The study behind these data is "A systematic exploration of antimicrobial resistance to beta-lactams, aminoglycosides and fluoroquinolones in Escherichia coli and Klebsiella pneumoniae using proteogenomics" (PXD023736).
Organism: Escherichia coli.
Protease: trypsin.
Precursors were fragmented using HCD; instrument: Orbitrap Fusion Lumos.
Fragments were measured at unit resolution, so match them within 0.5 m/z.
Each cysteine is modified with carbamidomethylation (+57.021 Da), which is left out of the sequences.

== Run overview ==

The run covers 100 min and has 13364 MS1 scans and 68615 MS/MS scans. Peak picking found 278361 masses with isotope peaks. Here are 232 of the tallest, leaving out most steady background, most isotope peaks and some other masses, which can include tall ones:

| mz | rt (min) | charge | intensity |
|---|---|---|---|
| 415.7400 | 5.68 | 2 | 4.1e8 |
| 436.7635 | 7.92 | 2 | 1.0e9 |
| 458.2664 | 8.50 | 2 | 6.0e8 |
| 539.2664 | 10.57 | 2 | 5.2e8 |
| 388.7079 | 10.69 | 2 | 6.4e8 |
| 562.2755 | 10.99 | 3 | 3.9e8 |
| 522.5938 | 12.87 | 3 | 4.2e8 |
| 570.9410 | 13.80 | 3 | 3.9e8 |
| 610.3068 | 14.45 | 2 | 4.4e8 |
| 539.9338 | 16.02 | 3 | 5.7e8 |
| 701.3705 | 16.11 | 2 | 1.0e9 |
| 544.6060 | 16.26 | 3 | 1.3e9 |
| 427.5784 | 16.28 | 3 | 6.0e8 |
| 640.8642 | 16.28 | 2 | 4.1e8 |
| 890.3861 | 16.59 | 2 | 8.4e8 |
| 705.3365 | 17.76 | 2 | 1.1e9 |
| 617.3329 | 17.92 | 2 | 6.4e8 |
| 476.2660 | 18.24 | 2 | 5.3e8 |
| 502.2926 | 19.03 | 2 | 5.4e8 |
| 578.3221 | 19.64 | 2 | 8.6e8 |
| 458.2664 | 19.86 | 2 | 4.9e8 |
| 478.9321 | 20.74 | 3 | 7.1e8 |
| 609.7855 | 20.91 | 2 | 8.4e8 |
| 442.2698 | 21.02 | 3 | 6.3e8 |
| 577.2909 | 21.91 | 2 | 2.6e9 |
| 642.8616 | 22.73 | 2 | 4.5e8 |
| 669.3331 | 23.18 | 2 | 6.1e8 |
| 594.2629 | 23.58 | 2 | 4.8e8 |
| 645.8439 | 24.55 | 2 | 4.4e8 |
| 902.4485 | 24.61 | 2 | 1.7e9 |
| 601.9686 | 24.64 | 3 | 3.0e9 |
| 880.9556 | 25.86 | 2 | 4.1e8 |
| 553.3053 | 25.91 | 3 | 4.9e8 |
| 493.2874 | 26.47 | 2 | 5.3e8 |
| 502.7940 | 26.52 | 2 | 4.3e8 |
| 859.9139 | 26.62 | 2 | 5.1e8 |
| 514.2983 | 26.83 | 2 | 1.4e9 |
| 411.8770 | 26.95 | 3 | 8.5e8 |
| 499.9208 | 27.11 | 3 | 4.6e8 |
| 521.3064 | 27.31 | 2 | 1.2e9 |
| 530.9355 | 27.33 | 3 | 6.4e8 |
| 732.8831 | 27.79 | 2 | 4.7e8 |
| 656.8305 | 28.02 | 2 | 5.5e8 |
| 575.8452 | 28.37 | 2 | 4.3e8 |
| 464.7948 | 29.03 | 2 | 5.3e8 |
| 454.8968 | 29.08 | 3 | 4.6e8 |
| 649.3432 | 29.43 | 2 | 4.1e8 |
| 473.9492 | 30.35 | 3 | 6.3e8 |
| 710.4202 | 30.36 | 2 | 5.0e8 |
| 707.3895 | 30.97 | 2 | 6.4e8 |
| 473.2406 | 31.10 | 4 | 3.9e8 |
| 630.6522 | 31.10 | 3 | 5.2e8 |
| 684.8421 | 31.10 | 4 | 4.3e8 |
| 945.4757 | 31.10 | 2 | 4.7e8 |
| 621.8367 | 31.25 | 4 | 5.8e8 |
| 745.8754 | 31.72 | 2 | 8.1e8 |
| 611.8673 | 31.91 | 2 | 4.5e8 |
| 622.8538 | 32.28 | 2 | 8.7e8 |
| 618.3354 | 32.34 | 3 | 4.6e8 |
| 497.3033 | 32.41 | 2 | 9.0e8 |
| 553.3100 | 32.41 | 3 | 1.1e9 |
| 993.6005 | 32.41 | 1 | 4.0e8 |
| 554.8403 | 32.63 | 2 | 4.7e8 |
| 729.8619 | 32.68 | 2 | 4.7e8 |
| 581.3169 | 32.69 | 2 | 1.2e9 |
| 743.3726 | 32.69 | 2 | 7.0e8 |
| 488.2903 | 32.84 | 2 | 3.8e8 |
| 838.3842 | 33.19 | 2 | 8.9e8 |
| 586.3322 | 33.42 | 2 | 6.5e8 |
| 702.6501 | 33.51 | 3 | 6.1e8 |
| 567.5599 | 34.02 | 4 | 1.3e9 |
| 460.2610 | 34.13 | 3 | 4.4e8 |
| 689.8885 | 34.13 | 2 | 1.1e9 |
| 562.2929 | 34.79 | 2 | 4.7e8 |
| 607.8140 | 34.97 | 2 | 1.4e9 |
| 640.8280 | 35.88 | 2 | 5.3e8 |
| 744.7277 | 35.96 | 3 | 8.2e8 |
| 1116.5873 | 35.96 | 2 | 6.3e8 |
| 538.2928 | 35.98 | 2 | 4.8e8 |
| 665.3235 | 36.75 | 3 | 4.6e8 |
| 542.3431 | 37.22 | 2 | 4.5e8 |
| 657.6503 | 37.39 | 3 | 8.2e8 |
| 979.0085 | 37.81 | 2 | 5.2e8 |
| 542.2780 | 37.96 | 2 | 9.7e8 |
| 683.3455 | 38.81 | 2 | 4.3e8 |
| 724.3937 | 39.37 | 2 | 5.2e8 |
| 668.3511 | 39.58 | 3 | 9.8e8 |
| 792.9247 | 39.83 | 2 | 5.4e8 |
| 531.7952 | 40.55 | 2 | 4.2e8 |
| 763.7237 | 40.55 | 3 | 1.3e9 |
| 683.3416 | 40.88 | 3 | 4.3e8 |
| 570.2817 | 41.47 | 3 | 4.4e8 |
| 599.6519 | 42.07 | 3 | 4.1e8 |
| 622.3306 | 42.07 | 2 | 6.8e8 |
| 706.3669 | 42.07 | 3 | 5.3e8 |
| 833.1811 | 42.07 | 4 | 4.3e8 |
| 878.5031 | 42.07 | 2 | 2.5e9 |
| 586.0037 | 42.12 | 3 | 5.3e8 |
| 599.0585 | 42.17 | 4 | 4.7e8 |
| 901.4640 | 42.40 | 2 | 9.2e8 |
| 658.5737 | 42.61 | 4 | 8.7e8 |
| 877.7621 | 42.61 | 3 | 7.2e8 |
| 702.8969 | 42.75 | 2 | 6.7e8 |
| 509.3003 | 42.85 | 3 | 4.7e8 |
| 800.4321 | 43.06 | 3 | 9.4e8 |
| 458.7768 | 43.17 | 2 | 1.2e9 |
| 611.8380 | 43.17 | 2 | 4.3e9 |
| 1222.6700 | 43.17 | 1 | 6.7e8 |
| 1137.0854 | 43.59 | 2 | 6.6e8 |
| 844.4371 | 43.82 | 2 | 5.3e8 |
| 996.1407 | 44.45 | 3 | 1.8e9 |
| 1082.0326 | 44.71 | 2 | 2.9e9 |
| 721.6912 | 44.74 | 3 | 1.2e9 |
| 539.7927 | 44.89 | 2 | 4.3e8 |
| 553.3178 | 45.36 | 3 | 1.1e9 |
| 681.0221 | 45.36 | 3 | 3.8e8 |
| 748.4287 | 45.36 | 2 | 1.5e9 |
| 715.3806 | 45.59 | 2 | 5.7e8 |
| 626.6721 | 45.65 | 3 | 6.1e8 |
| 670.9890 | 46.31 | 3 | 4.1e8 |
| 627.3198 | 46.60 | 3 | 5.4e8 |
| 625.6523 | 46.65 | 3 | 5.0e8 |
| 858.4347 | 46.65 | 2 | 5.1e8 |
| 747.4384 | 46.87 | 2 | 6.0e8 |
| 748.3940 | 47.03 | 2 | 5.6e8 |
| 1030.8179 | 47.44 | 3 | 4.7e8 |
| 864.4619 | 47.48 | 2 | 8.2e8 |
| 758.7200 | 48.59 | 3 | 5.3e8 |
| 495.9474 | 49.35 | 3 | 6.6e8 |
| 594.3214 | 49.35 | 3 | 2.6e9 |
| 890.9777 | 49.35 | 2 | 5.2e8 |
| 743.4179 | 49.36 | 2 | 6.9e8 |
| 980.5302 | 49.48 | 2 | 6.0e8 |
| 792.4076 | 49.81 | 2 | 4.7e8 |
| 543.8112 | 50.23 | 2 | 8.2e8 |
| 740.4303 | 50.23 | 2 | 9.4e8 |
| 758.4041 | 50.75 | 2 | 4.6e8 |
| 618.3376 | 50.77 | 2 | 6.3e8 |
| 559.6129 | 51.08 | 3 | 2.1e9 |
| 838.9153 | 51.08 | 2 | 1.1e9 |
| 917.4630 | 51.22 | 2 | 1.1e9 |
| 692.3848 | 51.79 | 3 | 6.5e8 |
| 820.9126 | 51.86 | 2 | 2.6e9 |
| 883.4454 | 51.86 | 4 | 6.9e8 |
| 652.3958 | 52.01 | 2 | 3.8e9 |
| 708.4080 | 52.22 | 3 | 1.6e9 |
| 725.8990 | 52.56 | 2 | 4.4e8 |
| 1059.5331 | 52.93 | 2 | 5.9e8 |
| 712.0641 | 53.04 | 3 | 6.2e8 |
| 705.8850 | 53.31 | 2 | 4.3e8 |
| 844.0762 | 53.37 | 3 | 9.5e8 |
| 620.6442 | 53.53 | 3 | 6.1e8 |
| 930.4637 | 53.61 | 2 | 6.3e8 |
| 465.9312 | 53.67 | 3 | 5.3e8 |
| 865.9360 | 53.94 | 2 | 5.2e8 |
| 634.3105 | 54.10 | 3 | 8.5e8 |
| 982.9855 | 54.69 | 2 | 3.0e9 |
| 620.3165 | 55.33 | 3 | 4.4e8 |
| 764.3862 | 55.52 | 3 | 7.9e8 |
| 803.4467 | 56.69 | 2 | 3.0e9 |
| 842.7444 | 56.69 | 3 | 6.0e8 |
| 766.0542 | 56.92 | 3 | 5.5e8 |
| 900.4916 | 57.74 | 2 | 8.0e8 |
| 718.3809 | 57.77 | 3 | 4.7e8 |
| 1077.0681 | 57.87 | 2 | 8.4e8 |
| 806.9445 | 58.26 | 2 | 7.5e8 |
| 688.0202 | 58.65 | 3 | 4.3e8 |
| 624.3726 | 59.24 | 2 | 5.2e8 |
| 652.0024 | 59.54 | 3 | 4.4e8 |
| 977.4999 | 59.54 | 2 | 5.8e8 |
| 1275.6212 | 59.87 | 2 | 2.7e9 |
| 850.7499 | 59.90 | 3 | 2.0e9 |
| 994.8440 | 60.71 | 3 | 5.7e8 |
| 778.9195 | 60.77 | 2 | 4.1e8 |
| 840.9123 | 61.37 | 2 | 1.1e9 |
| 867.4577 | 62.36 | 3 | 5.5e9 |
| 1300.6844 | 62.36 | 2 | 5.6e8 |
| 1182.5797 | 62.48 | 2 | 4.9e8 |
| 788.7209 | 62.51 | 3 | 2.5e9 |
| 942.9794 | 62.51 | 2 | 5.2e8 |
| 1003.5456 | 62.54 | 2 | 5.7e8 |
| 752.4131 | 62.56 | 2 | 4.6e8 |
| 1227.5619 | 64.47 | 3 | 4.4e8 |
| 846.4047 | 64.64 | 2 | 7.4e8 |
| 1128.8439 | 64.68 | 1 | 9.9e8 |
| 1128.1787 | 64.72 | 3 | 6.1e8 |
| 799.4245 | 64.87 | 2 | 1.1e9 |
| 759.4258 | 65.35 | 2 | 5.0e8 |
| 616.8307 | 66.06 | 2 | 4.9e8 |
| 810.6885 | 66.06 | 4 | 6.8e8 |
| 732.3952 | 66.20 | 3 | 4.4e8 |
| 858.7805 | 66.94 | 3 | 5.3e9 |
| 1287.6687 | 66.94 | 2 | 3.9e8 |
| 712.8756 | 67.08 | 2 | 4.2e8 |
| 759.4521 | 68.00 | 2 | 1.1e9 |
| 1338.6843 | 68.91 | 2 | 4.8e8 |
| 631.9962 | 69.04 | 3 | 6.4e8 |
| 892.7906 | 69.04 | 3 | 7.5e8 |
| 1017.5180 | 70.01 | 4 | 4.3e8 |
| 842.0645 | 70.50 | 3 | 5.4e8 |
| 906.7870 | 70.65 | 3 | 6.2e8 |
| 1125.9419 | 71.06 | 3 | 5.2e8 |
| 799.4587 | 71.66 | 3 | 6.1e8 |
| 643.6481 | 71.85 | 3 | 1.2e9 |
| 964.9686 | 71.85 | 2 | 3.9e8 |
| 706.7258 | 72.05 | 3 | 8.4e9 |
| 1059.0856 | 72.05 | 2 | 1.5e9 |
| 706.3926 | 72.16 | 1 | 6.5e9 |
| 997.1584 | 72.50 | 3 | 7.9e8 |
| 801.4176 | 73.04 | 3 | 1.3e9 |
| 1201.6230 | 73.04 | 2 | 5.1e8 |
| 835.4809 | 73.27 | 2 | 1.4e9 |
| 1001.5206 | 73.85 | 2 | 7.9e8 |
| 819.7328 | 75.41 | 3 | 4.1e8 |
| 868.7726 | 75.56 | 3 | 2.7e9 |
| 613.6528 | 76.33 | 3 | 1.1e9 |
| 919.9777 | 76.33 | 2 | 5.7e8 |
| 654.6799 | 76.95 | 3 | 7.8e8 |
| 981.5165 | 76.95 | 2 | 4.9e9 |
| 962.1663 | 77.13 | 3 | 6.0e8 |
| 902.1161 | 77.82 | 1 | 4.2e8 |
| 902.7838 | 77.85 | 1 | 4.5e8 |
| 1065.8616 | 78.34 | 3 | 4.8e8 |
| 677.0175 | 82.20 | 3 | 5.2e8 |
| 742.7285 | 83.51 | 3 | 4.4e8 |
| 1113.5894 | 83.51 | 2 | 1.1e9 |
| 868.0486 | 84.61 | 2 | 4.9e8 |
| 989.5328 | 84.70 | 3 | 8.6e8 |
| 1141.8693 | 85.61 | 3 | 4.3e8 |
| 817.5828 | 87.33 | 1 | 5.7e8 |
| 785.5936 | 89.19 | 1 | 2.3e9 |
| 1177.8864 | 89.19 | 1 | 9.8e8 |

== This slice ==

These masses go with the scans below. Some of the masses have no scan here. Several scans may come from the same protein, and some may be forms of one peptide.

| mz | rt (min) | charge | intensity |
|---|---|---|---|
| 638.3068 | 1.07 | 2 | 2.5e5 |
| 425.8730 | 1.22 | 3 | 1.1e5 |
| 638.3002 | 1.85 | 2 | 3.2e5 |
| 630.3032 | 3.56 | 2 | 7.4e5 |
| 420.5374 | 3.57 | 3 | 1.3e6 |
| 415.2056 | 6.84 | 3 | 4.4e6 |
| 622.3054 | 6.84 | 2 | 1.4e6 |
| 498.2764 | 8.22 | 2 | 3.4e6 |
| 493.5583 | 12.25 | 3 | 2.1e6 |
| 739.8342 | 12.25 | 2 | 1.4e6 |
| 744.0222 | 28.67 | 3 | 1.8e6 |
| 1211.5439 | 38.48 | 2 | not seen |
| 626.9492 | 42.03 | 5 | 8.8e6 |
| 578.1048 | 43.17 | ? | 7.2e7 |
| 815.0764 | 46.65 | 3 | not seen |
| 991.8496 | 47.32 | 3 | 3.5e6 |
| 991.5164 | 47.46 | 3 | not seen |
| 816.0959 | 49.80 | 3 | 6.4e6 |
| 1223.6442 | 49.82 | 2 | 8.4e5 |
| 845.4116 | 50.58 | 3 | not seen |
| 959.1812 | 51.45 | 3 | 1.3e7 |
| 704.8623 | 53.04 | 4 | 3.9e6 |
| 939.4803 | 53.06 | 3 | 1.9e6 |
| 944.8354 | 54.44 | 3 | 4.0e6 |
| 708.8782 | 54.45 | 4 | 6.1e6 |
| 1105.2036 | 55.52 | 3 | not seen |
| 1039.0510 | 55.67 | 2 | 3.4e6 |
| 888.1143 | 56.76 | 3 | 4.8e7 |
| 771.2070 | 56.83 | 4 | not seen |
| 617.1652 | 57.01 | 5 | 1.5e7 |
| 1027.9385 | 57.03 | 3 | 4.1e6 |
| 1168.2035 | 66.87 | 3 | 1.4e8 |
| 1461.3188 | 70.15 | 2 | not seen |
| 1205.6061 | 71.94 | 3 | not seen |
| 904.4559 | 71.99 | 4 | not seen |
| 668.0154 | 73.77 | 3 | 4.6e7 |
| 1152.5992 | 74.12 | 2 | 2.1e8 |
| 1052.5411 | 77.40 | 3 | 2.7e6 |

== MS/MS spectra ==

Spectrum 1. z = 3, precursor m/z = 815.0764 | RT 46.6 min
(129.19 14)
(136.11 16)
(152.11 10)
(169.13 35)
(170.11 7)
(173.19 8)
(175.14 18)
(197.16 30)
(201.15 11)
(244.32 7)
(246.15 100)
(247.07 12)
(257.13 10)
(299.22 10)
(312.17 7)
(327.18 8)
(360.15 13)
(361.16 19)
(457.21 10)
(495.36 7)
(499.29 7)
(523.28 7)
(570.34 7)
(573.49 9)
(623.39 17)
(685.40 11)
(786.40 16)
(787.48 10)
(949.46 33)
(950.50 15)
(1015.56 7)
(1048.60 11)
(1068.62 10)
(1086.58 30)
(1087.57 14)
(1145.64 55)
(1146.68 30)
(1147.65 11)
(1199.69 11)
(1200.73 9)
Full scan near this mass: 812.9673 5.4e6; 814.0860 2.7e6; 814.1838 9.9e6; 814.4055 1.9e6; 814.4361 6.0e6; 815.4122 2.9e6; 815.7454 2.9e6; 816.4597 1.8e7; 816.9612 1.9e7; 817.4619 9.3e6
What it could be: {"AEQQLDKDSAIVPVYYYVN[+0.9840]AR": "firm"}
Annotation:
- y(1), 175.14
- y(2), 246.15
- y(3), 361.16
- y(5), 623.39
- y(6), 786.40
- y(7), 949.46
- y(8), 1048.60
- y(9), 1145.64
- y(9)^2, 573.49
- b(2), 201.15
- b(4), 457.21
- b(5), 570.34
- b(6), 685.40
- b(9), 1015.56
- b(10), 1086.58
- b(11), 1199.69
- b(10)-H2O, 1068.62
- a(2), 173.19
- Imm-Y, 136.11
- y(6) iso1, 787.48
- y(7) iso1, 950.50
- b(10) iso1, 1087.57
- y(9) iso1, 1146.68
- b(11) iso1, 1200.73

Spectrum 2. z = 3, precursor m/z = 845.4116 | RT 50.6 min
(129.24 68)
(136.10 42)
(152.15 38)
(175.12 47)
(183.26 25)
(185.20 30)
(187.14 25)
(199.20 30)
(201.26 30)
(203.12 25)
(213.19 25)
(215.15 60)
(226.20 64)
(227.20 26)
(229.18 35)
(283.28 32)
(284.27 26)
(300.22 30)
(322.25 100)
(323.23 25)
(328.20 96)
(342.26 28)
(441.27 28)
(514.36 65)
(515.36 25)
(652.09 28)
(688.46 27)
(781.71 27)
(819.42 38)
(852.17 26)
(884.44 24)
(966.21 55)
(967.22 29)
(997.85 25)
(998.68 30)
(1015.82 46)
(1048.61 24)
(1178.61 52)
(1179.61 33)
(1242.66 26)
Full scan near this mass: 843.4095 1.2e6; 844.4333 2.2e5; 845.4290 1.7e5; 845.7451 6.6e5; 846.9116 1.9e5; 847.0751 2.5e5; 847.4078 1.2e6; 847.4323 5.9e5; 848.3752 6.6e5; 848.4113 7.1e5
What it could be: {"VDILVNNAGGGGPKPFDMPM[+15.9949]ADFR": "tentative", "VDILVNNAGGGGPKPFDM[+15.9949]PMADFR": "tentative"}
The site of the modification is ambiguous.
Annotation, taking the likeliest candidate:
- y(1), 175.12
- y(2), 322.25
- y(10), 1242.66
- y(19)^2, 997.85
- b(2), 215.15
- b(3), 328.20
- b(4), 441.27
- a(2), 187.14
- a(3), 300.22

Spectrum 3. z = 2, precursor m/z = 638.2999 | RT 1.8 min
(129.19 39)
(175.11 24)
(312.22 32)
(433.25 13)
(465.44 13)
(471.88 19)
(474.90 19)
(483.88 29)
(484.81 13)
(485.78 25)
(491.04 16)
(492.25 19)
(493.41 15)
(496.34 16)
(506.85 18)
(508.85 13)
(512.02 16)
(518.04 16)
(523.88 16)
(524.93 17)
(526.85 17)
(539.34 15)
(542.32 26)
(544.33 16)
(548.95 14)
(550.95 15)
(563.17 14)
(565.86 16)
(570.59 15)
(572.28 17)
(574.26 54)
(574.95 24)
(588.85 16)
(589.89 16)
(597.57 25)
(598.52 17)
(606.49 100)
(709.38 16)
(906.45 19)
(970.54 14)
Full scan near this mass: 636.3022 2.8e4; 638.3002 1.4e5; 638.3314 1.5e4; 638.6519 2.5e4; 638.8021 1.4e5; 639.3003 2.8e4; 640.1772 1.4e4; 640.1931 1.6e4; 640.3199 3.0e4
What it could be: {"KLNM[+15.9949]M[+15.9949]NAEHR": "firm"}
Annotation:
- y(1), 175.11
- y(2), 312.22
- y(4), 512.02
- y(8)^2, 518.04
- y(9)^2, 574.26

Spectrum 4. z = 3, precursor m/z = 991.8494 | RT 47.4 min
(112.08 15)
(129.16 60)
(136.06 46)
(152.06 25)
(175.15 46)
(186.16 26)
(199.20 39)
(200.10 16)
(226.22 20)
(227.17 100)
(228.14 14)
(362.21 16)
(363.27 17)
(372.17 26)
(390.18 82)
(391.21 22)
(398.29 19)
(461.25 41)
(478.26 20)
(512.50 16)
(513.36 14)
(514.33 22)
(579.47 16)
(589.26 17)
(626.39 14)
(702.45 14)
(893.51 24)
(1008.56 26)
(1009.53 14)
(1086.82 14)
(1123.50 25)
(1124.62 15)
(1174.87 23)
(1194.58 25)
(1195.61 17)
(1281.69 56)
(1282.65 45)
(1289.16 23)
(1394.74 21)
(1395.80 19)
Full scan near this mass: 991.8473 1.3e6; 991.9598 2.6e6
What it could be: {"LGKVDILVNNAGGGGPKPFDMPMADFRR picked at isotope +1": "fair"}
Annotation:
- y(1), 175.15
- y(3), 478.26
- y(8)^2, 512.50
- b(4), 398.29
- b(6), 626.39
- b(12), 1194.58
- y(3)-NH3, 461.25
- b(12) iso1, 1195.61

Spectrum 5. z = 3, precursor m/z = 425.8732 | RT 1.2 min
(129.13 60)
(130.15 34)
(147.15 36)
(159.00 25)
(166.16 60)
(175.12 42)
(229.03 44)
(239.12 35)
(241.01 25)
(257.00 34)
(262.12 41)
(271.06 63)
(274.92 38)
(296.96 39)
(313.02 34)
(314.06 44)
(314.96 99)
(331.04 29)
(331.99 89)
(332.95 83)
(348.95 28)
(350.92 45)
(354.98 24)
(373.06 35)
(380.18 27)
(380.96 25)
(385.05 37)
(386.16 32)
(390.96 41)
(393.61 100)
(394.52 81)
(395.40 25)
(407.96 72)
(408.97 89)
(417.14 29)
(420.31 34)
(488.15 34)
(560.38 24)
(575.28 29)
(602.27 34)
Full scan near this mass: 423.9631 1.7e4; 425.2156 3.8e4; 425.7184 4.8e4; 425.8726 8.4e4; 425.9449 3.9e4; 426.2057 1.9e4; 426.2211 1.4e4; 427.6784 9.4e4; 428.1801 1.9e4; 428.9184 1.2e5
What it could be: {"RESDNVEDRR": "firm"}
Annotation:
- y(1), 175.12
- y(4), 575.28
- y(9)^2, 560.38
- b(3), 373.06
- b(4), 488.15
- b(5), 602.27
- a(1), 129.13
- y(2) or y(8)^3, 331.04

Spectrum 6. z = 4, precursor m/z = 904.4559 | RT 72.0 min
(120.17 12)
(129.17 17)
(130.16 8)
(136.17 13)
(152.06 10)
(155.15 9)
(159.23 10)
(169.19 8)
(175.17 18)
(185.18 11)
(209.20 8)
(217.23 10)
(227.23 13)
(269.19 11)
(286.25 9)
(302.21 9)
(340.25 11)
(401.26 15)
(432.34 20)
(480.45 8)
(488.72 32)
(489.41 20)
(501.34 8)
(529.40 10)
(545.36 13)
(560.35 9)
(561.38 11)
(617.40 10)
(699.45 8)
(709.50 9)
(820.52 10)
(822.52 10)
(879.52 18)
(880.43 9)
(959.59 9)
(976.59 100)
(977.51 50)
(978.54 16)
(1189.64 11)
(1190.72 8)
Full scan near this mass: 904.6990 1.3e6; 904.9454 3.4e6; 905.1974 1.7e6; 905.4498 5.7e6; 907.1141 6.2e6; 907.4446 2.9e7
What it could be: {"TTTAGMATWILEQCGYKPGFVIGGVPGNFEVSAR": "tentative"}
Annotation:
- y(1), 175.17
- y(4), 432.34
- y(5), 561.38
- y(7), 822.52
- y(8), 879.52
- y(9), 976.59
- y(9)^2, 488.72
- y(12), 1189.64
- y(9)-NH3, 959.59
- b(2)-H2O, 185.18
- b(3)-H2O, 286.25
- b(6)-H2O, 545.36
- Imm-F, 120.17
- Imm-Y, 136.17
- Imm-W, 159.23
- y(8) iso1, 880.43
- y(9) iso1, 977.51
- y(12) iso1, 1190.72

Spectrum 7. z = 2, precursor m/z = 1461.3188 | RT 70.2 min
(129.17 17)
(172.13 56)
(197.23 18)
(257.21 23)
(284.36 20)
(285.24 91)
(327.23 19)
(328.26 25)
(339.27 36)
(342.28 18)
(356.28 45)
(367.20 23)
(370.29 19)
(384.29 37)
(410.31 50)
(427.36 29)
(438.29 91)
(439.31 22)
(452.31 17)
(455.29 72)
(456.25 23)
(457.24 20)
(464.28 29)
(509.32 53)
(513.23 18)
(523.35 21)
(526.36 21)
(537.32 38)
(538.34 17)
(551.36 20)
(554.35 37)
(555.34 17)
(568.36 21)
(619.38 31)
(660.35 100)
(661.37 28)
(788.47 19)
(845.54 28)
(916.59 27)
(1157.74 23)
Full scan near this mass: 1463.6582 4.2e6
What it could be: {"GNLVAVISNGTAVLGLGNIGALAGKPVMEGK picked at isotope +1": "fair", "GNLVAVISN[+0.9840]GTAVLGLGNIGALAGKPVMEGK": "speculative"}
The 1 Da shift has two readings: isotope or deamidation.
Annotation, taking the likeliest candidate:
- y(4), 464.28
- y(6), 660.35
- y(7), 788.47
- y(8), 845.54
- y(9), 916.59
- y(12), 1157.74
- b(2), 172.13
- b(3), 285.24
- b(4), 384.29
- b(5), 455.29
- b(6), 554.35
- y(1)-H2O, 129.17
- b(4)-NH3, 367.20
- b(5)-NH3, 438.29
- b(6)-NH3, 537.32
- a(3), 257.21
- a(4), 356.28
- a(5), 427.36
- a(6), 526.36
- b(5)-NH3 iso1, 439.31
- b(5) iso1, 456.25
- b(6)-NH3 iso1, 538.34
- b(6) iso1, 555.34
- y(6) iso1, 661.37

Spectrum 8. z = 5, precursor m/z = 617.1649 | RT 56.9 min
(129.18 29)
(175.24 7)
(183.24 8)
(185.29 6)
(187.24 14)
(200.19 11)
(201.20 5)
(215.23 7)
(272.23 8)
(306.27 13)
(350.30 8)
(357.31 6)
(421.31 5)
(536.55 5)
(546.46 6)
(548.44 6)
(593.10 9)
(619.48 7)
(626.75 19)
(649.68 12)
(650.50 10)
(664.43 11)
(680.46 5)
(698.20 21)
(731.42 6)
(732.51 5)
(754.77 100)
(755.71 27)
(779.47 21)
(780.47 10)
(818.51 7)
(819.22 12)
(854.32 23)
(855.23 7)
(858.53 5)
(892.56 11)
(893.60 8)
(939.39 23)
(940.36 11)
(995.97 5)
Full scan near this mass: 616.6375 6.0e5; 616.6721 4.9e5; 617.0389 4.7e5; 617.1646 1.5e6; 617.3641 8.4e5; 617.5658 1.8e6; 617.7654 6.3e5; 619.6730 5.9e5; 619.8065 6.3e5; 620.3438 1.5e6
What it could be: {"VLHATQELVTLGLAKPILIGRPNVIEMR": "firm"}
Annotation:
- y(1), 175.24
- y(2), 306.27
- y(4), 548.44
- y(7), 858.53
- y(9)^2, 536.55
- y(10)^2, 593.10
- y(11)^2, 649.68
- y(13)^2, 754.77
- y(14)^2, 818.51
- y(17)^2, 939.39
- y(17)^3, 626.75
- y(18)^2, 995.97
- y(18)^3, 664.43
- y(19)^3, 698.20
- b(3), 350.30
- b(4), 421.31
- b(7), 779.47
- b(8), 892.56
- a(2), 185.29
- y(15)^2 or y(23)^3, 854.32
- b(7) iso1, 780.47
- b(8) iso1, 893.60

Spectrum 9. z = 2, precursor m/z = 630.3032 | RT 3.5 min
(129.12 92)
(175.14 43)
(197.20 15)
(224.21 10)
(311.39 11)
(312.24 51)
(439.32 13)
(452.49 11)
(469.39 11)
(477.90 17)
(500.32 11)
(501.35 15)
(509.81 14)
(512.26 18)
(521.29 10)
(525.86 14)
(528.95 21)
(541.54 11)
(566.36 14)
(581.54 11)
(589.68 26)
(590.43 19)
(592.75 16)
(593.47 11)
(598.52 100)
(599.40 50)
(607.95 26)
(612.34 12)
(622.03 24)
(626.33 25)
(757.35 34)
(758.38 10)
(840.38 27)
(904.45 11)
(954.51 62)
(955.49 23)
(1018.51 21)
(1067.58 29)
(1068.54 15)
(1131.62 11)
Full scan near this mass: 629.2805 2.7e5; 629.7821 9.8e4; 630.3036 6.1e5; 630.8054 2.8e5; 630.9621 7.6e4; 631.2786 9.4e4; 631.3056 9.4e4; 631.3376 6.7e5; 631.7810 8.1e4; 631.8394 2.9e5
Against scan 3, this peptide measures about 15.99 Da lighter. The peaks in common include that scan's y(1), y(2) and y(4). Shifted by that mass, divided by the ion's charge: scan 3's y(8)^2 to 509.81, y(9)^2 to 566.36.
What it could be: {"KLNM[+15.9949]MNAEHR": "good", "KLNMM[+15.9949]NAEHR": "speculative"}
The site of the modification is ambiguous.
Annotation, taking the likeliest candidate:
- y(1), 175.14
- y(2), 312.24
- y(4), 512.26
- y(5), 626.33
- y(6), 757.35
- y(7), 904.45
- y(8), 1018.51
- y(8)^2, 509.81
- y(9), 1131.62
- y(9)^2, 566.36
- b(2)-H2O, 224.21
- b(9)-H2O, 1067.58
- y(6) iso1, 758.38
- b(9)-H2O iso1, 1068.54

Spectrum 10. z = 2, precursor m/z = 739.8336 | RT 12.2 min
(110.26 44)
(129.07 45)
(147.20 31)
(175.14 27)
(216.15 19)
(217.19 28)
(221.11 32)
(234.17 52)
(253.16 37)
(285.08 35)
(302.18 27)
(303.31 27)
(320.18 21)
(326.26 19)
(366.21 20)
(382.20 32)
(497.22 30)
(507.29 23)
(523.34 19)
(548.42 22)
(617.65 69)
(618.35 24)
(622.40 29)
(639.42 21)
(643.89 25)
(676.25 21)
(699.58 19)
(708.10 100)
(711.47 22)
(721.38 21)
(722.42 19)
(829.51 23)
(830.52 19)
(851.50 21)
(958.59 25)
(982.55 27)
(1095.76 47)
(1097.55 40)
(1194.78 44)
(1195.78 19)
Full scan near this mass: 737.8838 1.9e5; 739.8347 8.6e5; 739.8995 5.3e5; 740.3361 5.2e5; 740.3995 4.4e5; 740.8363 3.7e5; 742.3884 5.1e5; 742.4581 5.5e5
What it could be: {"MLHDMTGADSSVSK": "firm"}
Annotation:
- y(1), 147.20
- y(2), 234.17
- y(5), 507.29
- y(6), 622.40
- y(9), 851.50
- y(10), 982.55
- y(11), 1097.55
- y(12)^2, 617.65
- b(3), 382.20
- b(4), 497.22
- y(1)-H2O, 129.07
- y(2)-H2O, 216.15
- b(6)-H2O, 711.47
- a(2) or y(2)-NH3, 217.19
- Imm-H, 110.26

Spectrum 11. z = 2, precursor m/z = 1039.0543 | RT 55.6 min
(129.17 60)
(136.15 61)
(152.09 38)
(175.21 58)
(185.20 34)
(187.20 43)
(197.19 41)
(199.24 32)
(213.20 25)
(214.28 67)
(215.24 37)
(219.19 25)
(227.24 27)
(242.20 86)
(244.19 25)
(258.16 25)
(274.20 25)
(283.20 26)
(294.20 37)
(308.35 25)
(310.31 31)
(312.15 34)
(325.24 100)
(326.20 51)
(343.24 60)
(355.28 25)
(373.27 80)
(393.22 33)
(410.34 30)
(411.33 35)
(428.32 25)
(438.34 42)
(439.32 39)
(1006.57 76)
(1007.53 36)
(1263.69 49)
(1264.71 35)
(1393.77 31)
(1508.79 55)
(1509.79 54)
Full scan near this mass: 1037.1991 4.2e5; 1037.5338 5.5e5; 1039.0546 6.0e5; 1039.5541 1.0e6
What it could be: {"QLTILGSTGSIGCSTLDVVR": "good"}
Annotation:
- y(1), 175.21
- y(2), 274.20
- y(3), 373.27
- y(9), 1006.57
- y(12), 1263.69
- y(15), 1508.79
- b(2), 242.20
- b(3), 343.24
- y(3)-H2O, 355.28
- b(3)-H2O, 325.24
- b(4)-H2O, 438.34
- a(2), 214.28
- a(4), 428.32
- y(9) iso1, 1007.53
- y(12) iso1, 1264.71
- y(15) iso1, 1509.79

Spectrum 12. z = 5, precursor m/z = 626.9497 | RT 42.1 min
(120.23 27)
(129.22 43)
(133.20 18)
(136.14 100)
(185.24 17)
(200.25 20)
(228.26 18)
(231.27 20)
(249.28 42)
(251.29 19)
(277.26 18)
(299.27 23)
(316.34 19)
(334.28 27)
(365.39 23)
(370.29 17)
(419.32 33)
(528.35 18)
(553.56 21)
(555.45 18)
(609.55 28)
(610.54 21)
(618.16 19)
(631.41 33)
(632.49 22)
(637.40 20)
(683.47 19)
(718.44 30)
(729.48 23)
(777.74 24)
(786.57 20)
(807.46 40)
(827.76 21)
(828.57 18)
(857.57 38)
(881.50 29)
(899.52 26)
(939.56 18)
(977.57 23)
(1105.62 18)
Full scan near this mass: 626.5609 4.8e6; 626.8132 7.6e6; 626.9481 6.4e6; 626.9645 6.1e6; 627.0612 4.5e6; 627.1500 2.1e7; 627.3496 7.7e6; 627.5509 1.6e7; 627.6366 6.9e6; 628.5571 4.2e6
What it could be: {"KLLAEAGYTADKPLTINLLYNTSDLHKK": "good"}
Annotation:
- y(9), 1105.62
- y(9)^2, 553.56
- b(5), 555.45
- b(7), 683.47
- b(12)^2, 631.41
- y(1)-H2O, 129.22
- Imm-Y, 136.14

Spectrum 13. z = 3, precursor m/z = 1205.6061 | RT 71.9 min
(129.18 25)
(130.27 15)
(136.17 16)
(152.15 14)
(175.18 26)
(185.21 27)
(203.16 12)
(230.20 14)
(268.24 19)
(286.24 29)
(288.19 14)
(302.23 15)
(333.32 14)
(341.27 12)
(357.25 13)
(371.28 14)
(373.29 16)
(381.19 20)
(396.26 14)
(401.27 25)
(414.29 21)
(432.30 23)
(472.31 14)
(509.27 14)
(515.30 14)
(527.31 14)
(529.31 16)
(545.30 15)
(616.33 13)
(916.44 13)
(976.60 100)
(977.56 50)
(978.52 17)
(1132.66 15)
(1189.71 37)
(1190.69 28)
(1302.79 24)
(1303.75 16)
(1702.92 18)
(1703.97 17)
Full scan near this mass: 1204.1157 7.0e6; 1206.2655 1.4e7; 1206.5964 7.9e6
What it could be: {"TTTAGMATWILEQCGYKPGFVIGGVPGNFEVSAR": "good"}
Annotation:
- y(1), 175.18
- y(3), 333.32
- y(9), 976.60
- y(11), 1132.66
- y(12), 1189.71
- y(13), 1302.79
- y(17), 1702.92
- y(18)^2, 916.44
- b(2), 203.16
- b(2)-H2O, 185.21
- b(3)-H2O, 286.24
- b(4)-H2O, 357.25
- b(6)-H2O, 545.30
- b(7)-H2O, 616.33
- b(5)-H2O or y(4)-H2O, 414.29
- y(4) or b(5), 432.30
- Imm-Y, 136.17
- y(9) iso1, 977.56
- y(12) iso1, 1190.69
- y(13) iso1, 1303.75
- y(17) iso1, 1703.97

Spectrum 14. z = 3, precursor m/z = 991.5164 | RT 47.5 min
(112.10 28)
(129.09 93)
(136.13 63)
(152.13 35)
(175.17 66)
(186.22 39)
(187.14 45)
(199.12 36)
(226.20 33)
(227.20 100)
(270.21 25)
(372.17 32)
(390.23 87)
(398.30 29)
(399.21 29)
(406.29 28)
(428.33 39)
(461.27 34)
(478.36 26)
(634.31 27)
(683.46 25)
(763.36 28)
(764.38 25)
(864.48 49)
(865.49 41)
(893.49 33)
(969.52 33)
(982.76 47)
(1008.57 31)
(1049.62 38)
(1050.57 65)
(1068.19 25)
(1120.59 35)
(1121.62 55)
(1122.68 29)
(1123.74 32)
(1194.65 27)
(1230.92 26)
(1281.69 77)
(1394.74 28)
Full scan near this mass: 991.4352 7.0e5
What it could be: {"LGKVDILVNNAGGGGPKPFDMPMADFRR": "fair"}
Annotation:
- y(1), 175.17
- y(3), 478.36
- y(20)^2, 1068.19
- y(23)^2, 1230.92
- b(4), 398.30
- b(12), 1194.65
- b(15)^2, 683.46
- b(10)-NH3, 1049.62
- b(11)-NH3 or y(9)-H2O, 1120.59

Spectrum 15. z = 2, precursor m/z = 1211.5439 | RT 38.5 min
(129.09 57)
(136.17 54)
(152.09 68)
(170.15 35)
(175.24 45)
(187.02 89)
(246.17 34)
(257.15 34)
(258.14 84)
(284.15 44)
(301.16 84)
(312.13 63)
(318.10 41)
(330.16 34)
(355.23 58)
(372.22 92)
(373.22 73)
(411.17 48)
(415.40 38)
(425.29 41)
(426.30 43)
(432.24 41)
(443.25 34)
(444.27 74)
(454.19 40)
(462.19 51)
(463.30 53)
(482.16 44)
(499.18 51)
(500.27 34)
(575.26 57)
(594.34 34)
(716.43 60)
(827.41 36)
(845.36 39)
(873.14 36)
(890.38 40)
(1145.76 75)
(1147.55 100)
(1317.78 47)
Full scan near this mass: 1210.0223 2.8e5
What it could be: {"GEADAMICGTVGDYHEHFSVVK": "firm"}
Annotation:
- y(2), 246.17
- y(4), 432.24
- y(6), 716.43
- y(7), 845.36
- y(9), 1145.76
- y(11), 1317.78
- b(2), 187.02
- b(3), 258.14
- b(5), 444.27
- b(6), 575.26
- y(1)-H2O, 129.09
- b(4)-H2O, 355.23
- b(5)-H2O, 426.30
- Imm-Y, 136.17

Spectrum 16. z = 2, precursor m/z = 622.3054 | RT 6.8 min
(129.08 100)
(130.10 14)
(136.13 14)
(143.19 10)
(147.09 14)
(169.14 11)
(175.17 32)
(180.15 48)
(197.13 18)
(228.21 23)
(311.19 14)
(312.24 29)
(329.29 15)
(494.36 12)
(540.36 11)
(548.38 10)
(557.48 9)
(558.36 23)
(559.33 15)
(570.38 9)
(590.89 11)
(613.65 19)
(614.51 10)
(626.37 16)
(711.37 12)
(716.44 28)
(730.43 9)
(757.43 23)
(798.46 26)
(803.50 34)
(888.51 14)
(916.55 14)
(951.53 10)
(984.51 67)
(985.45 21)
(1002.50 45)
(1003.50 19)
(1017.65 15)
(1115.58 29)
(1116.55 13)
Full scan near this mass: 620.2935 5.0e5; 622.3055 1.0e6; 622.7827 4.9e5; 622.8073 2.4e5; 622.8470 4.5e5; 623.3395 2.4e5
Relative to scan 9, this peptide measures about 16.00 Da lighter. The peaks in common include that scan's y(1), y(2), y(5) and y(6). Moved by the same mass, divided by the ion's charge: scan 9's y(7) to 888.51, y(8) to 1002.50, y(9) to 1115.58, y(9)^2 to 558.36.
What it could be: {"KLNMMNAEHR": "firm"}
Annotation:
- y(1), 175.17
- y(2), 312.24
- y(5), 626.37
- y(6), 757.43
- y(7), 888.51
- y(8), 1002.50
- y(9), 1115.58
- y(9)^2, 558.36
- b(7), 803.50
- y(4)-H2O, 494.36
- y(8)-H2O, 984.51
- prec-H2O^2, 613.65
- y(8) iso1, 1003.50
- y(9) iso1, 1116.55

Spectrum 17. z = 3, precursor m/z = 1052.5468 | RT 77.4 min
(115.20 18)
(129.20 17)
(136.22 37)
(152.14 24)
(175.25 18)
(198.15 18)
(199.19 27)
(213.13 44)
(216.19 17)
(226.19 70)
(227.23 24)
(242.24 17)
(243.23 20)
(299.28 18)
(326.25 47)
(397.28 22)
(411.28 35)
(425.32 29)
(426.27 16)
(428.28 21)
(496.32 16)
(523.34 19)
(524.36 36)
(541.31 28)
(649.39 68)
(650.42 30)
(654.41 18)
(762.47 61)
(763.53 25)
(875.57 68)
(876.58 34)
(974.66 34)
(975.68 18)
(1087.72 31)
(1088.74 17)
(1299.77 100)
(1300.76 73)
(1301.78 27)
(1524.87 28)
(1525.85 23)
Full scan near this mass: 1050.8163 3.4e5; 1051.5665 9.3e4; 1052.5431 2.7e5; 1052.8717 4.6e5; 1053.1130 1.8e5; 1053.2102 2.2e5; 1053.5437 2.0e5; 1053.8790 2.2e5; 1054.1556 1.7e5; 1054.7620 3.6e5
What it could be: {"QGIELIQGYDASQLDPQPDLVIIGNAMTR": "good"}
Annotation:
- y(1), 175.25
- y(6), 649.39
- y(7), 762.47
- y(8), 875.57
- y(9), 974.66
- y(10), 1087.72
- y(12), 1299.77
- y(14), 1524.87
- b(3), 299.28
- b(4), 428.28
- b(5), 541.31
- b(6), 654.41
- b(4)-NH3, 411.28
- b(5)-H2O, 523.34
- b(5)-NH3, 524.36
- Imm-Y, 136.22
- y(6) iso1, 650.42
- y(7) iso1, 763.53
- y(8) iso1, 876.58
- y(9) iso1, 975.68
- y(10) iso1, 1088.74
- y(12) iso1, 1300.76
- y(14) iso1, 1525.85

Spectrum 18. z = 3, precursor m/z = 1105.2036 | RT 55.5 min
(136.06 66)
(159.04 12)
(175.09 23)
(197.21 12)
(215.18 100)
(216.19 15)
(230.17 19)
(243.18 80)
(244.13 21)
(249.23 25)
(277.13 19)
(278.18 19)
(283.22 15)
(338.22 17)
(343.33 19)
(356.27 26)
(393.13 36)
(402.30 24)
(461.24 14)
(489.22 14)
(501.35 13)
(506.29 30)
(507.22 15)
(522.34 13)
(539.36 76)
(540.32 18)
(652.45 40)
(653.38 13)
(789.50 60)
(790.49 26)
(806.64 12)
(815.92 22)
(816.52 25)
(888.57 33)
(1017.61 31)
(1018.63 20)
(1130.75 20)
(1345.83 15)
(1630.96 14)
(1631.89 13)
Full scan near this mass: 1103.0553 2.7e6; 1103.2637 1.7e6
What it could be: {"EILYNDIYNWDNEPSTNTLEVHIHNLR picked at isotope +1": "fair"}
Annotation:
- y(1), 175.09
- y(3), 402.30
- y(4), 539.36
- y(5), 652.45
- y(6), 789.50
- y(7), 888.57
- y(8), 1017.61
- y(9), 1130.75
- y(11), 1345.83
- y(14), 1630.96
- y(14)^2, 815.92
- b(2), 243.18
- b(3), 356.27
- y(4)-NH3, 522.34
- b(3)-H2O, 338.22
- b(4)-H2O, 501.35
- a(2), 215.18
- Imm-Y, 136.06
- Imm-W, 159.04
- y(4) iso1, 540.32
- y(5) iso1, 653.38
- y(6) iso1, 790.49
- y(8) iso1, 1018.63
- y(14) iso1, 1631.89

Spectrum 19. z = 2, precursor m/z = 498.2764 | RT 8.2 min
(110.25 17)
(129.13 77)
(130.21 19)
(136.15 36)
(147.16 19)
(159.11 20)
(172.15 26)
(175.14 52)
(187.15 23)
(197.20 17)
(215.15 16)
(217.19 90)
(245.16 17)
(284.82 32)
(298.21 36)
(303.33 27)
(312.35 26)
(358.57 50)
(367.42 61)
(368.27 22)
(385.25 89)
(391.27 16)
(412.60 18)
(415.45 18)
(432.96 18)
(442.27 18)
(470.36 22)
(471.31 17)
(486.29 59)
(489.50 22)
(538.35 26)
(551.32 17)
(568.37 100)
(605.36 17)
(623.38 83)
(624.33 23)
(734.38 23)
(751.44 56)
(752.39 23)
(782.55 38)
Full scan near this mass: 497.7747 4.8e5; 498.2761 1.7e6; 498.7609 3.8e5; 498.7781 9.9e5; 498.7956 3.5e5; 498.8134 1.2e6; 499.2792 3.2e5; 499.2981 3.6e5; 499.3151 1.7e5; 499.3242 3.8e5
What it could be: {"MLQHTPIR": "firm"}
Annotation:
- y(1), 175.14
- y(3), 385.25
- y(4), 486.29
- y(5), 623.38
- y(5)^2, 312.35
- y(6), 751.44
- y(7)^2, 432.96
- b(2), 245.16
- y(5)-H2O, 605.36
- y(6)-NH3, 734.38
- a(2), 217.19
- prec-H2O^2, 489.50
- y(5) iso1, 624.33
- y(6) iso1, 752.39

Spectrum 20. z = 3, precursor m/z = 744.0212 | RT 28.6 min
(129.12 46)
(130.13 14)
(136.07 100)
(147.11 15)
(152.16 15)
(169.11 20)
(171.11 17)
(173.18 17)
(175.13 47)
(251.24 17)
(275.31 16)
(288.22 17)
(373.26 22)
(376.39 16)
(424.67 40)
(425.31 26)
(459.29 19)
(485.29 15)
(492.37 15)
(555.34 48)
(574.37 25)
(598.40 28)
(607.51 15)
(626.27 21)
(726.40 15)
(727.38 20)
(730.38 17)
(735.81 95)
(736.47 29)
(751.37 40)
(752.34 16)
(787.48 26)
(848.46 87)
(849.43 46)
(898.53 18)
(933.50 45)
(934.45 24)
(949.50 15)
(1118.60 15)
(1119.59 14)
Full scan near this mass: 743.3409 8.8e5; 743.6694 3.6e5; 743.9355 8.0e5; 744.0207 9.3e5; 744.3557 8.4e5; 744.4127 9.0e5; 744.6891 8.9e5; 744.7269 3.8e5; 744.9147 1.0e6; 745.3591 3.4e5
What it could be: {"VKAQGDMPAYGYTPPYTDGAK": "good"}
Annotation:
- y(1), 147.11
- y(3), 275.31
- y(7), 751.37
- y(7)^2, 376.39
- y(8), 848.46
- y(8)^2, 424.67
- y(9), 949.50
- b(7), 730.38
- b(9), 898.53
- b(11), 1118.60
- y(1)-H2O, 129.12
- y(4)-NH3, 373.26
- Imm-Y, 136.07
- y(7) iso1, 752.34
- y(8) iso1, 849.43

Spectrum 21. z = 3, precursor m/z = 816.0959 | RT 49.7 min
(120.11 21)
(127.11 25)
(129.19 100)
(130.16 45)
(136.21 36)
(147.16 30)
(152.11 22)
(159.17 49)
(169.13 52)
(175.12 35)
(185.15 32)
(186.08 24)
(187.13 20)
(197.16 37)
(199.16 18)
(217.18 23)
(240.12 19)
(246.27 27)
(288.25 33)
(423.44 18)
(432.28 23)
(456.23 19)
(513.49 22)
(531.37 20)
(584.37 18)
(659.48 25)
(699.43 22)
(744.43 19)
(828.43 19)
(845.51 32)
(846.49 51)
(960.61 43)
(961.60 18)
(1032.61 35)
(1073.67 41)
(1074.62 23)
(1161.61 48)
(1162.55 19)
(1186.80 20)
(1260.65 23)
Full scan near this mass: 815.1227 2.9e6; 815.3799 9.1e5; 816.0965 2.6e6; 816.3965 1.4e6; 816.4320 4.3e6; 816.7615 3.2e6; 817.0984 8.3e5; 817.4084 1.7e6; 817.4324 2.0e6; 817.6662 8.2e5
What it could be: {"KLTTDASEWEVLLDGEKVGEVK": "firm"}
Annotation:
- y(1), 147.16
- y(2), 246.27
- y(4), 432.28
- y(5), 531.37
- y(6), 659.48
- y(8), 845.51
- y(9), 960.61
- y(10), 1073.67
- y(11), 1186.80
- b(8), 846.49
- b(9), 1032.61
- b(10), 1161.61
- b(11), 1260.65
- y(1)-H2O, 129.19
- b(8)-H2O, 828.43
- y(8)^2 or y(12)-H2O^3, 423.44
- Imm-W, 159.17
- y(9) iso1, 961.60
- y(10) iso1, 1074.62
- b(10) iso1, 1162.55

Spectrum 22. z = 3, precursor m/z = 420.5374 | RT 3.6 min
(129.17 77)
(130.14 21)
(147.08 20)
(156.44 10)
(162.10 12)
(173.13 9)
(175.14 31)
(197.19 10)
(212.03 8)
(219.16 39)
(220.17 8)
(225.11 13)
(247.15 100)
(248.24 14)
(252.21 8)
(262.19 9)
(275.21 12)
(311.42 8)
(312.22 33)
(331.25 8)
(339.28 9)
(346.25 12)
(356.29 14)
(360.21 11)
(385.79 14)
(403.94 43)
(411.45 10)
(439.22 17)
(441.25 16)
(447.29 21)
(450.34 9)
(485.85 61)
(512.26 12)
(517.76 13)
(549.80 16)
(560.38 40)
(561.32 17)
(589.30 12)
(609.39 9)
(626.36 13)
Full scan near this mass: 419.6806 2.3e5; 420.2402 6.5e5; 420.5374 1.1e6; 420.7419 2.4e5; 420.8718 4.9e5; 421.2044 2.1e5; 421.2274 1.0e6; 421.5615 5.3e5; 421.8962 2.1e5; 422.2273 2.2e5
The same neutral mass as scan 9, in a different charge state and at about the same time. A modification may sit on another residue here, which would move the fragments between the two sites. Recurring here: scan 9's y(1), y(2), y(4) and y(5).
What it could be: {"KLNMM[+15.9949]NAEHR": "tentative", "KLNM[+15.9949]MNAEHR": "tentative"}
The site of the modification is ambiguous.
Annotation, taking the likeliest candidate:
- y(1), 175.14
- y(2), 312.22
- y(3), 441.25
- y(4), 512.26
- y(5), 626.36
- b(3), 356.29
- b(3)-NH3, 339.28

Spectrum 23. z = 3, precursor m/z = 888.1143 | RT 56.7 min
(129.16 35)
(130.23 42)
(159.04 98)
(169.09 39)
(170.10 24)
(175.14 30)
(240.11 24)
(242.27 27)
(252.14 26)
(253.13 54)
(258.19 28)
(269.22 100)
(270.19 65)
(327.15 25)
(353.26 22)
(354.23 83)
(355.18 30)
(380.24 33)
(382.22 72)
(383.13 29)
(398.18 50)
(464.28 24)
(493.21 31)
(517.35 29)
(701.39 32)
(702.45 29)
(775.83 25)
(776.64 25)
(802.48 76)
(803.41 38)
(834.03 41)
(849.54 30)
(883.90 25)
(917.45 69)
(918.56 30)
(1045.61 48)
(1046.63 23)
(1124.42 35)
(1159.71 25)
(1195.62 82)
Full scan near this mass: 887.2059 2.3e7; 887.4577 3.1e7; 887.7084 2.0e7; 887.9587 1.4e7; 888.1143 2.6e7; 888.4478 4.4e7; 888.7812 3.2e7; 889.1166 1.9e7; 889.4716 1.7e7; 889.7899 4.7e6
What it could be: {"WTQPGNIVTN[+0.9840]GAYTLKDWVVNER": "fair"}
Annotation:
- y(1), 175.14
- y(4), 517.35
- y(6), 802.48
- y(7), 917.45
- y(8), 1045.61
- y(13)^2, 775.83
- y(15)^2, 883.90
- y(20)^2, 1124.42
- b(3)-H2O, 398.18
- Imm-W, 159.04
- y(6) iso1, 803.41
- y(7) iso1, 918.56
- y(8) iso1, 1046.63

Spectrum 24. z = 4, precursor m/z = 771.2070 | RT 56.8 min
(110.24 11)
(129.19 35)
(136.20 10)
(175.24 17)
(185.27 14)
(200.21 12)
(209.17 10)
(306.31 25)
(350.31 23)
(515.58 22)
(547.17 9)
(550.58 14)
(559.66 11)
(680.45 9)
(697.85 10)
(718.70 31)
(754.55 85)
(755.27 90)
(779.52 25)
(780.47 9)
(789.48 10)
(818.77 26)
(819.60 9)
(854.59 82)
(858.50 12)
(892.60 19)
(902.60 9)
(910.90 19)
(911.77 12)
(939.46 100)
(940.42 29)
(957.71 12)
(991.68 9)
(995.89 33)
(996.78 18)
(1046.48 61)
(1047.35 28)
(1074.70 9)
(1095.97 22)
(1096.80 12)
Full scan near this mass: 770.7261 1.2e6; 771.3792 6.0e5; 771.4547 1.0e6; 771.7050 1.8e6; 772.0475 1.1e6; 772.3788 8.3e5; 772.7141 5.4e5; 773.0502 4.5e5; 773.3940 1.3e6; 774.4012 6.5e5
The same neutral mass as scan 8, at another charge and at about the same time. Recurring here: that scan's b(8), y(1), y(2), y(7), y(13)^2, y(14)^2, y(17)^2 and y(18)^2.
What it could be: {"VLHATQELVTLGLAKPILIGRPNVIEMR": "firm"}
Annotation:
- y(1), 175.24
- y(2), 306.31
- y(7), 858.50
- y(13)^2, 754.55
- y(14)^2, 818.77
- y(16)^2, 910.90
- y(17)^2, 939.46
- y(18)^2, 995.89
- y(19)^2, 1046.48
- y(20)^2, 1095.97
- y(26)^3, 957.71
- b(3), 350.31
- b(7), 779.52
- b(8), 892.60
- b(9), 991.68
- b(10)^2, 547.17
- b(10)-H2O, 1074.70
- a(2), 185.27
- Imm-H, 110.24
- b(7) iso1, 780.47

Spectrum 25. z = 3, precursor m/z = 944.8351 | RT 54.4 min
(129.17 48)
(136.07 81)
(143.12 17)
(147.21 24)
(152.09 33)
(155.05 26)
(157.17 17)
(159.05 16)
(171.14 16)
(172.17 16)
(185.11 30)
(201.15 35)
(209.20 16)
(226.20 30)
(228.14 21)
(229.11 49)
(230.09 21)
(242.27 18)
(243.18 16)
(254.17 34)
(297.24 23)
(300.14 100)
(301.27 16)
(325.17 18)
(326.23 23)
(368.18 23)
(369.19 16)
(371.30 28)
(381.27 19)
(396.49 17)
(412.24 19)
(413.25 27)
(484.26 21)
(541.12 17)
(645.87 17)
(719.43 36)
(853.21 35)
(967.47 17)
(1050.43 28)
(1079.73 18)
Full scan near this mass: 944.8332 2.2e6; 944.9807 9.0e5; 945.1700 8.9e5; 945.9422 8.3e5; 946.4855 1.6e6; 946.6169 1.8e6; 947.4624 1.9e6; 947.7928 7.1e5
What it could be: {"DLALAYSPGVAAPCLEIEKDPLKAYK": "good"}
Annotation:
- y(1), 147.21
- y(3), 381.27
- y(6), 719.43
- y(19)^2, 1050.43
- b(2), 229.11
- b(3), 300.14
- b(4), 413.25
- b(5), 484.26
- y(1)-H2O, 129.17
- a(2), 201.15
- Imm-Y, 136.07

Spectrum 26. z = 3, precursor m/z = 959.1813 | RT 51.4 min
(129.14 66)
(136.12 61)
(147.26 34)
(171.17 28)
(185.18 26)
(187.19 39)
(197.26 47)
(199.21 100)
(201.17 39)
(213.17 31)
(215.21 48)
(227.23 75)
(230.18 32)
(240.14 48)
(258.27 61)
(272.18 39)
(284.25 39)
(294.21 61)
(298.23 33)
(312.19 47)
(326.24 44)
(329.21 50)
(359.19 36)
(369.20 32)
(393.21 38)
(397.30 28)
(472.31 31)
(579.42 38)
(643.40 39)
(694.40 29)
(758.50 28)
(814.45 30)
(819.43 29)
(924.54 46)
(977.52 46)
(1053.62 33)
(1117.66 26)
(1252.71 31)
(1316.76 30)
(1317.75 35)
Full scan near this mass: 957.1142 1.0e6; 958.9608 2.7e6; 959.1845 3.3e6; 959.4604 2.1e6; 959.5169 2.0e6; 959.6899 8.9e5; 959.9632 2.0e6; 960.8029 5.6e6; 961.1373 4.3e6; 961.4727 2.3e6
What it could be: {"LLAEAGYTADKPLTINLLYNTSDLHK picked at isotope +1": "good"}
Annotation:
- y(1), 147.26
- y(2), 284.25
- y(3), 397.30
- y(7), 814.45
- y(8), 977.52
- y(11), 1317.75
- b(2), 227.23
- b(3), 298.23
- b(8), 819.43
- y(1)-H2O, 129.14
- a(2), 199.21
- Imm-Y, 136.12

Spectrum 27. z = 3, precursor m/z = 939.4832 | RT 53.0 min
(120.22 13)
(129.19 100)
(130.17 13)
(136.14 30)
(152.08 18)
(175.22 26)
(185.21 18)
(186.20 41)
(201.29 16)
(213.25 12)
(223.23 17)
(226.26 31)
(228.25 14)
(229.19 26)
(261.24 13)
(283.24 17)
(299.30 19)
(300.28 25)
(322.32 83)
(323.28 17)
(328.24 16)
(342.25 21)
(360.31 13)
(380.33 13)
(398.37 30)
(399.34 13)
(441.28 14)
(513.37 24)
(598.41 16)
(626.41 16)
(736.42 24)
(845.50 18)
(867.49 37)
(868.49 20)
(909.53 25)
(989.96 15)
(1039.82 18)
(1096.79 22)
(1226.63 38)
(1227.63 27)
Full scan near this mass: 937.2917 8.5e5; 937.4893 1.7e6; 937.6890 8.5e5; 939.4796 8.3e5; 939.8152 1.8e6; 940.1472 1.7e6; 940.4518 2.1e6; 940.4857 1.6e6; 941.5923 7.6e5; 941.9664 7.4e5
What it could be: {"LGKVDILVNNAGGGGPKPFDMPMADFR": "good"}
Annotation:
- y(1), 175.22
- y(2), 322.32
- y(6), 736.42
- y(7), 867.49
- y(10), 1226.63
- y(19)^2, 989.96
- y(20)^2, 1039.82
- b(3), 299.30
- b(4), 398.37
- b(5), 513.37
- b(4)-H2O, 380.33
- b(6) or b(13)^2, 626.41
- Imm-F, 120.22
- y(7) iso1, 868.49
- y(10) iso1, 1227.63

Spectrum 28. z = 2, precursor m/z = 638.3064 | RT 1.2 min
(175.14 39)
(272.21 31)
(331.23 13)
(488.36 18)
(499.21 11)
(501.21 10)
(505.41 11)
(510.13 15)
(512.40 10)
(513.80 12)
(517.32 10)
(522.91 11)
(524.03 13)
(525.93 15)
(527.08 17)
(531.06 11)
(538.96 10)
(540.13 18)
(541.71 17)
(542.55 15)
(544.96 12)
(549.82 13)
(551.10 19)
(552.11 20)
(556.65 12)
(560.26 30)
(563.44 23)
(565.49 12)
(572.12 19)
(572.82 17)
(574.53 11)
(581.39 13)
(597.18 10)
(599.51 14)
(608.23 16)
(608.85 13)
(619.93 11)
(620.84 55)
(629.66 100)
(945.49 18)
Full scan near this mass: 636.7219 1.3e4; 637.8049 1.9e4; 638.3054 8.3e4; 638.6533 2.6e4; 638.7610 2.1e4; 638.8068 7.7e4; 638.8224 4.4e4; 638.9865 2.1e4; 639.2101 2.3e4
Same neutral mass as scan 5, at another charge and at about the same time. The peaks in common include that scan's b(4), y(1) and y(9)^2.
What it could be: {"RESDNVEDRR": "good"}
Annotation:
- y(1), 175.14
- y(2), 331.23
- y(9)^2, 560.26
- b(4), 488.36
- b(8), 945.49
- prec-H2O^2, 629.66

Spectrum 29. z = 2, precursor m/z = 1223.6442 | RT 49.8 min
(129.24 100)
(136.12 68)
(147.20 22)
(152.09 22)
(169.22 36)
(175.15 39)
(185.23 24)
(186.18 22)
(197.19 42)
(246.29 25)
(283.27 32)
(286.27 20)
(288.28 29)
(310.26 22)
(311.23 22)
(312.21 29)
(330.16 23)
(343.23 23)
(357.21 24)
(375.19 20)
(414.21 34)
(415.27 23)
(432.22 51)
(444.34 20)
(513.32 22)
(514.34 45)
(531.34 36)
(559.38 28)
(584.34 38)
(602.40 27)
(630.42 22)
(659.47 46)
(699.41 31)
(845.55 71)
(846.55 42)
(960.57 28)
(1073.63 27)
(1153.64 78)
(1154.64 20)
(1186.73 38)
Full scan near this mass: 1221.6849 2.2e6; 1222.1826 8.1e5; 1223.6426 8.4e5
Same neutral mass as scan 21, in a different charge state and at about the same time. The peaks in common include that scan's y(2), y(4), y(5), y(6), y(8), y(9), y(10) and y(11).
What it could be: {"KLTTDASEWEVLLDGEKVGEVK": "firm"}
Annotation:
- y(1), 147.20
- y(2), 246.29
- y(3), 375.19
- y(4), 432.22
- y(5), 531.34
- y(6), 659.47
- y(8), 845.55
- y(9), 960.57
- y(10), 1073.63
- y(11), 1186.73
- b(3), 343.23
- b(4), 444.34
- b(5), 559.38
- b(6), 630.42
- y(1)-H2O, 129.24
- y(3)-H2O, 357.21
- y(5)-H2O, 513.32
- y(5)-NH3, 514.34
- b(7)-H2O, 699.41
- a(6), 602.40

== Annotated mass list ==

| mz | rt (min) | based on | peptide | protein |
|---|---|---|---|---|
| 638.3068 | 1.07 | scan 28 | RESDNVEDRR | ypfJ |
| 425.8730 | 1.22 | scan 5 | RESDNVEDRR | ypfJ |
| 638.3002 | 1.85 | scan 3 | KLNM[+15.9949]M[+15.9949]NAEHR | yggX |
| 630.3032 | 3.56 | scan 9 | KLNM[+15.9949]MNAEHR (site uncertain) | yggX |
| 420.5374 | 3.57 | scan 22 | KLNMM[+15.9949]NAEHR (site uncertain) | yggX |
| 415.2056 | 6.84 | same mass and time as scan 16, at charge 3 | KLNMMNAEHR | yggX |
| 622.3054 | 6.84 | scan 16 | KLNMMNAEHR | yggX |
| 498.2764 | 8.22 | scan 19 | MLQHTPIR | hdhA |
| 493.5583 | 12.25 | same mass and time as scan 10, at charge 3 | MLHDMTGADSSVSK | yheO |
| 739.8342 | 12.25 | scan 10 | MLHDMTGADSSVSK | yheO |
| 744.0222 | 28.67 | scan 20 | VKAQGDMPAYGYTPPYTDGAK | oppA (or a close relative) |
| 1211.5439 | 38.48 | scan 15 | GEADAMICGTVGDYHEHFSVVK | maeB |
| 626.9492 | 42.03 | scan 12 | KLLAEAGYTADKPLTINLLYNTSDLHKK | oppA |
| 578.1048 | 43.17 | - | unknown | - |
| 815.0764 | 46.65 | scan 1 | AEQQLDKDSAIVPVYYYVN[+0.9840]AR | oppA |
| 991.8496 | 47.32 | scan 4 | LGKVDILVNNAGGGGPKPFDMPMADFRR picked at isotope +1 (uncertain) | hdhA, if the peptide is right |
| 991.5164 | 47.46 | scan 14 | LGKVDILVNNAGGGGPKPFDMPMADFRR (uncertain) | hdhA, if the peptide is right |
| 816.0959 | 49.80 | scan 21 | KLTTDASEWEVLLDGEKVGEVK | mpl |
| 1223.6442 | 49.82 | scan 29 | KLTTDASEWEVLLDGEKVGEVK | mpl |
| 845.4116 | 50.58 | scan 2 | VDILVNNAGGGGPKPFDMPM[+15.9949]ADFR (site uncertain) | hdhA |
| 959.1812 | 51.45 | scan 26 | LLAEAGYTADKPLTINLLYNTSDLHK picked at isotope +1 | oppA |
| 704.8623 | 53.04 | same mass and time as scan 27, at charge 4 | LGKVDILVNNAGGGGPKPFDMPMADFR | hdhA |
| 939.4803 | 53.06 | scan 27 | LGKVDILVNNAGGGGPKPFDMPMADFR | hdhA |
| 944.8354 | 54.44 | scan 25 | DLALAYSPGVAAPCLEIEKDPLKAYK | maeB |
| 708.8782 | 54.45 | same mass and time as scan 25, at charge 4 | DLALAYSPGVAAPCLEIEKDPLKAYK | maeB |
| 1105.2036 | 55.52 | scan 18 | EILYNDIYNWDNEPSTNTLEVHIHNLR picked at isotope +1 (uncertain) | basR, if the peptide is right |
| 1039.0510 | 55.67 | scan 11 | QLTILGSTGSIGCSTLDVVR | dxr |
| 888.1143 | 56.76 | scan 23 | WTQPGNIVTN[+0.9840]GAYTLKDWVVNER (uncertain) | oppA, if the peptide is right |
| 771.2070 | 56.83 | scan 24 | VLHATQELVTLGLAKPILIGRPNVIEMR | maeB |
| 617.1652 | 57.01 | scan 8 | VLHATQELVTLGLAKPILIGRPNVIEMR | maeB |
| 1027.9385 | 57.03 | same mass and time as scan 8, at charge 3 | VLHATQELVTLGLAKPILIGRPNVIEMR | maeB |
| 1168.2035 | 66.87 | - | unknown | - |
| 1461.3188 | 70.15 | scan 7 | GNLVAVISNGTAVLGLGNIGALAGKPVMEGK picked at isotope +1 (uncertain) | maeB |
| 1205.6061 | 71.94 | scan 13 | TTTAGMATWILEQCGYKPGFVIGGVPGNFEVSAR | a variant or close relative of mpl |
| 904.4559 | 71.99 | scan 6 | TTTAGMATWILEQCGYKPGFVIGGVPGNFEVSAR (uncertain) | a variant or close relative of mpl, if the peptide is right |
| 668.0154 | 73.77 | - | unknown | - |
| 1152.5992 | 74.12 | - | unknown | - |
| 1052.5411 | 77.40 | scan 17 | QGIELIQGYDASQLDPQPDLVIIGNAMTR | a variant or close relative of mpl |

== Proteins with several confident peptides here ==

- Scans 1, 12, 20 and 26: 4 peptides of Periplasmic oligopeptide-binding protein OppA (oppA, P23843). These scans cover residues 332-352, 372-399 and 495-515 of its 543 residues. 1 of the peptides could also come from a close relative. Scan 23 may belong here too.
- Scans 2, 19 and 27: 3 peptides of 7alpha-hydroxysteroid dehydrogenase (hdhA, P0AET9). These scans cover residues 86-112 and 209-216 of its 255 residues. Scans 4 and 14 may belong here too.
- Scans 7, 8, 15, 24 and 25: 4 peptides of NADP-dependent malic enzyme (maeB, P76558). These scans cover residues 34-59, 64-94, 455-482 and 547-568 of its 759 residues.
- Scans 13, 17, 21 and 29: 3 peptides of UDP-N-acetylmuramate--L-alanyl-gamma-D-glutamyl-meso-2,6-diaminoheptandioate ligase (mpl, P37773) or of its close relatives. Scan 6 may belong here too.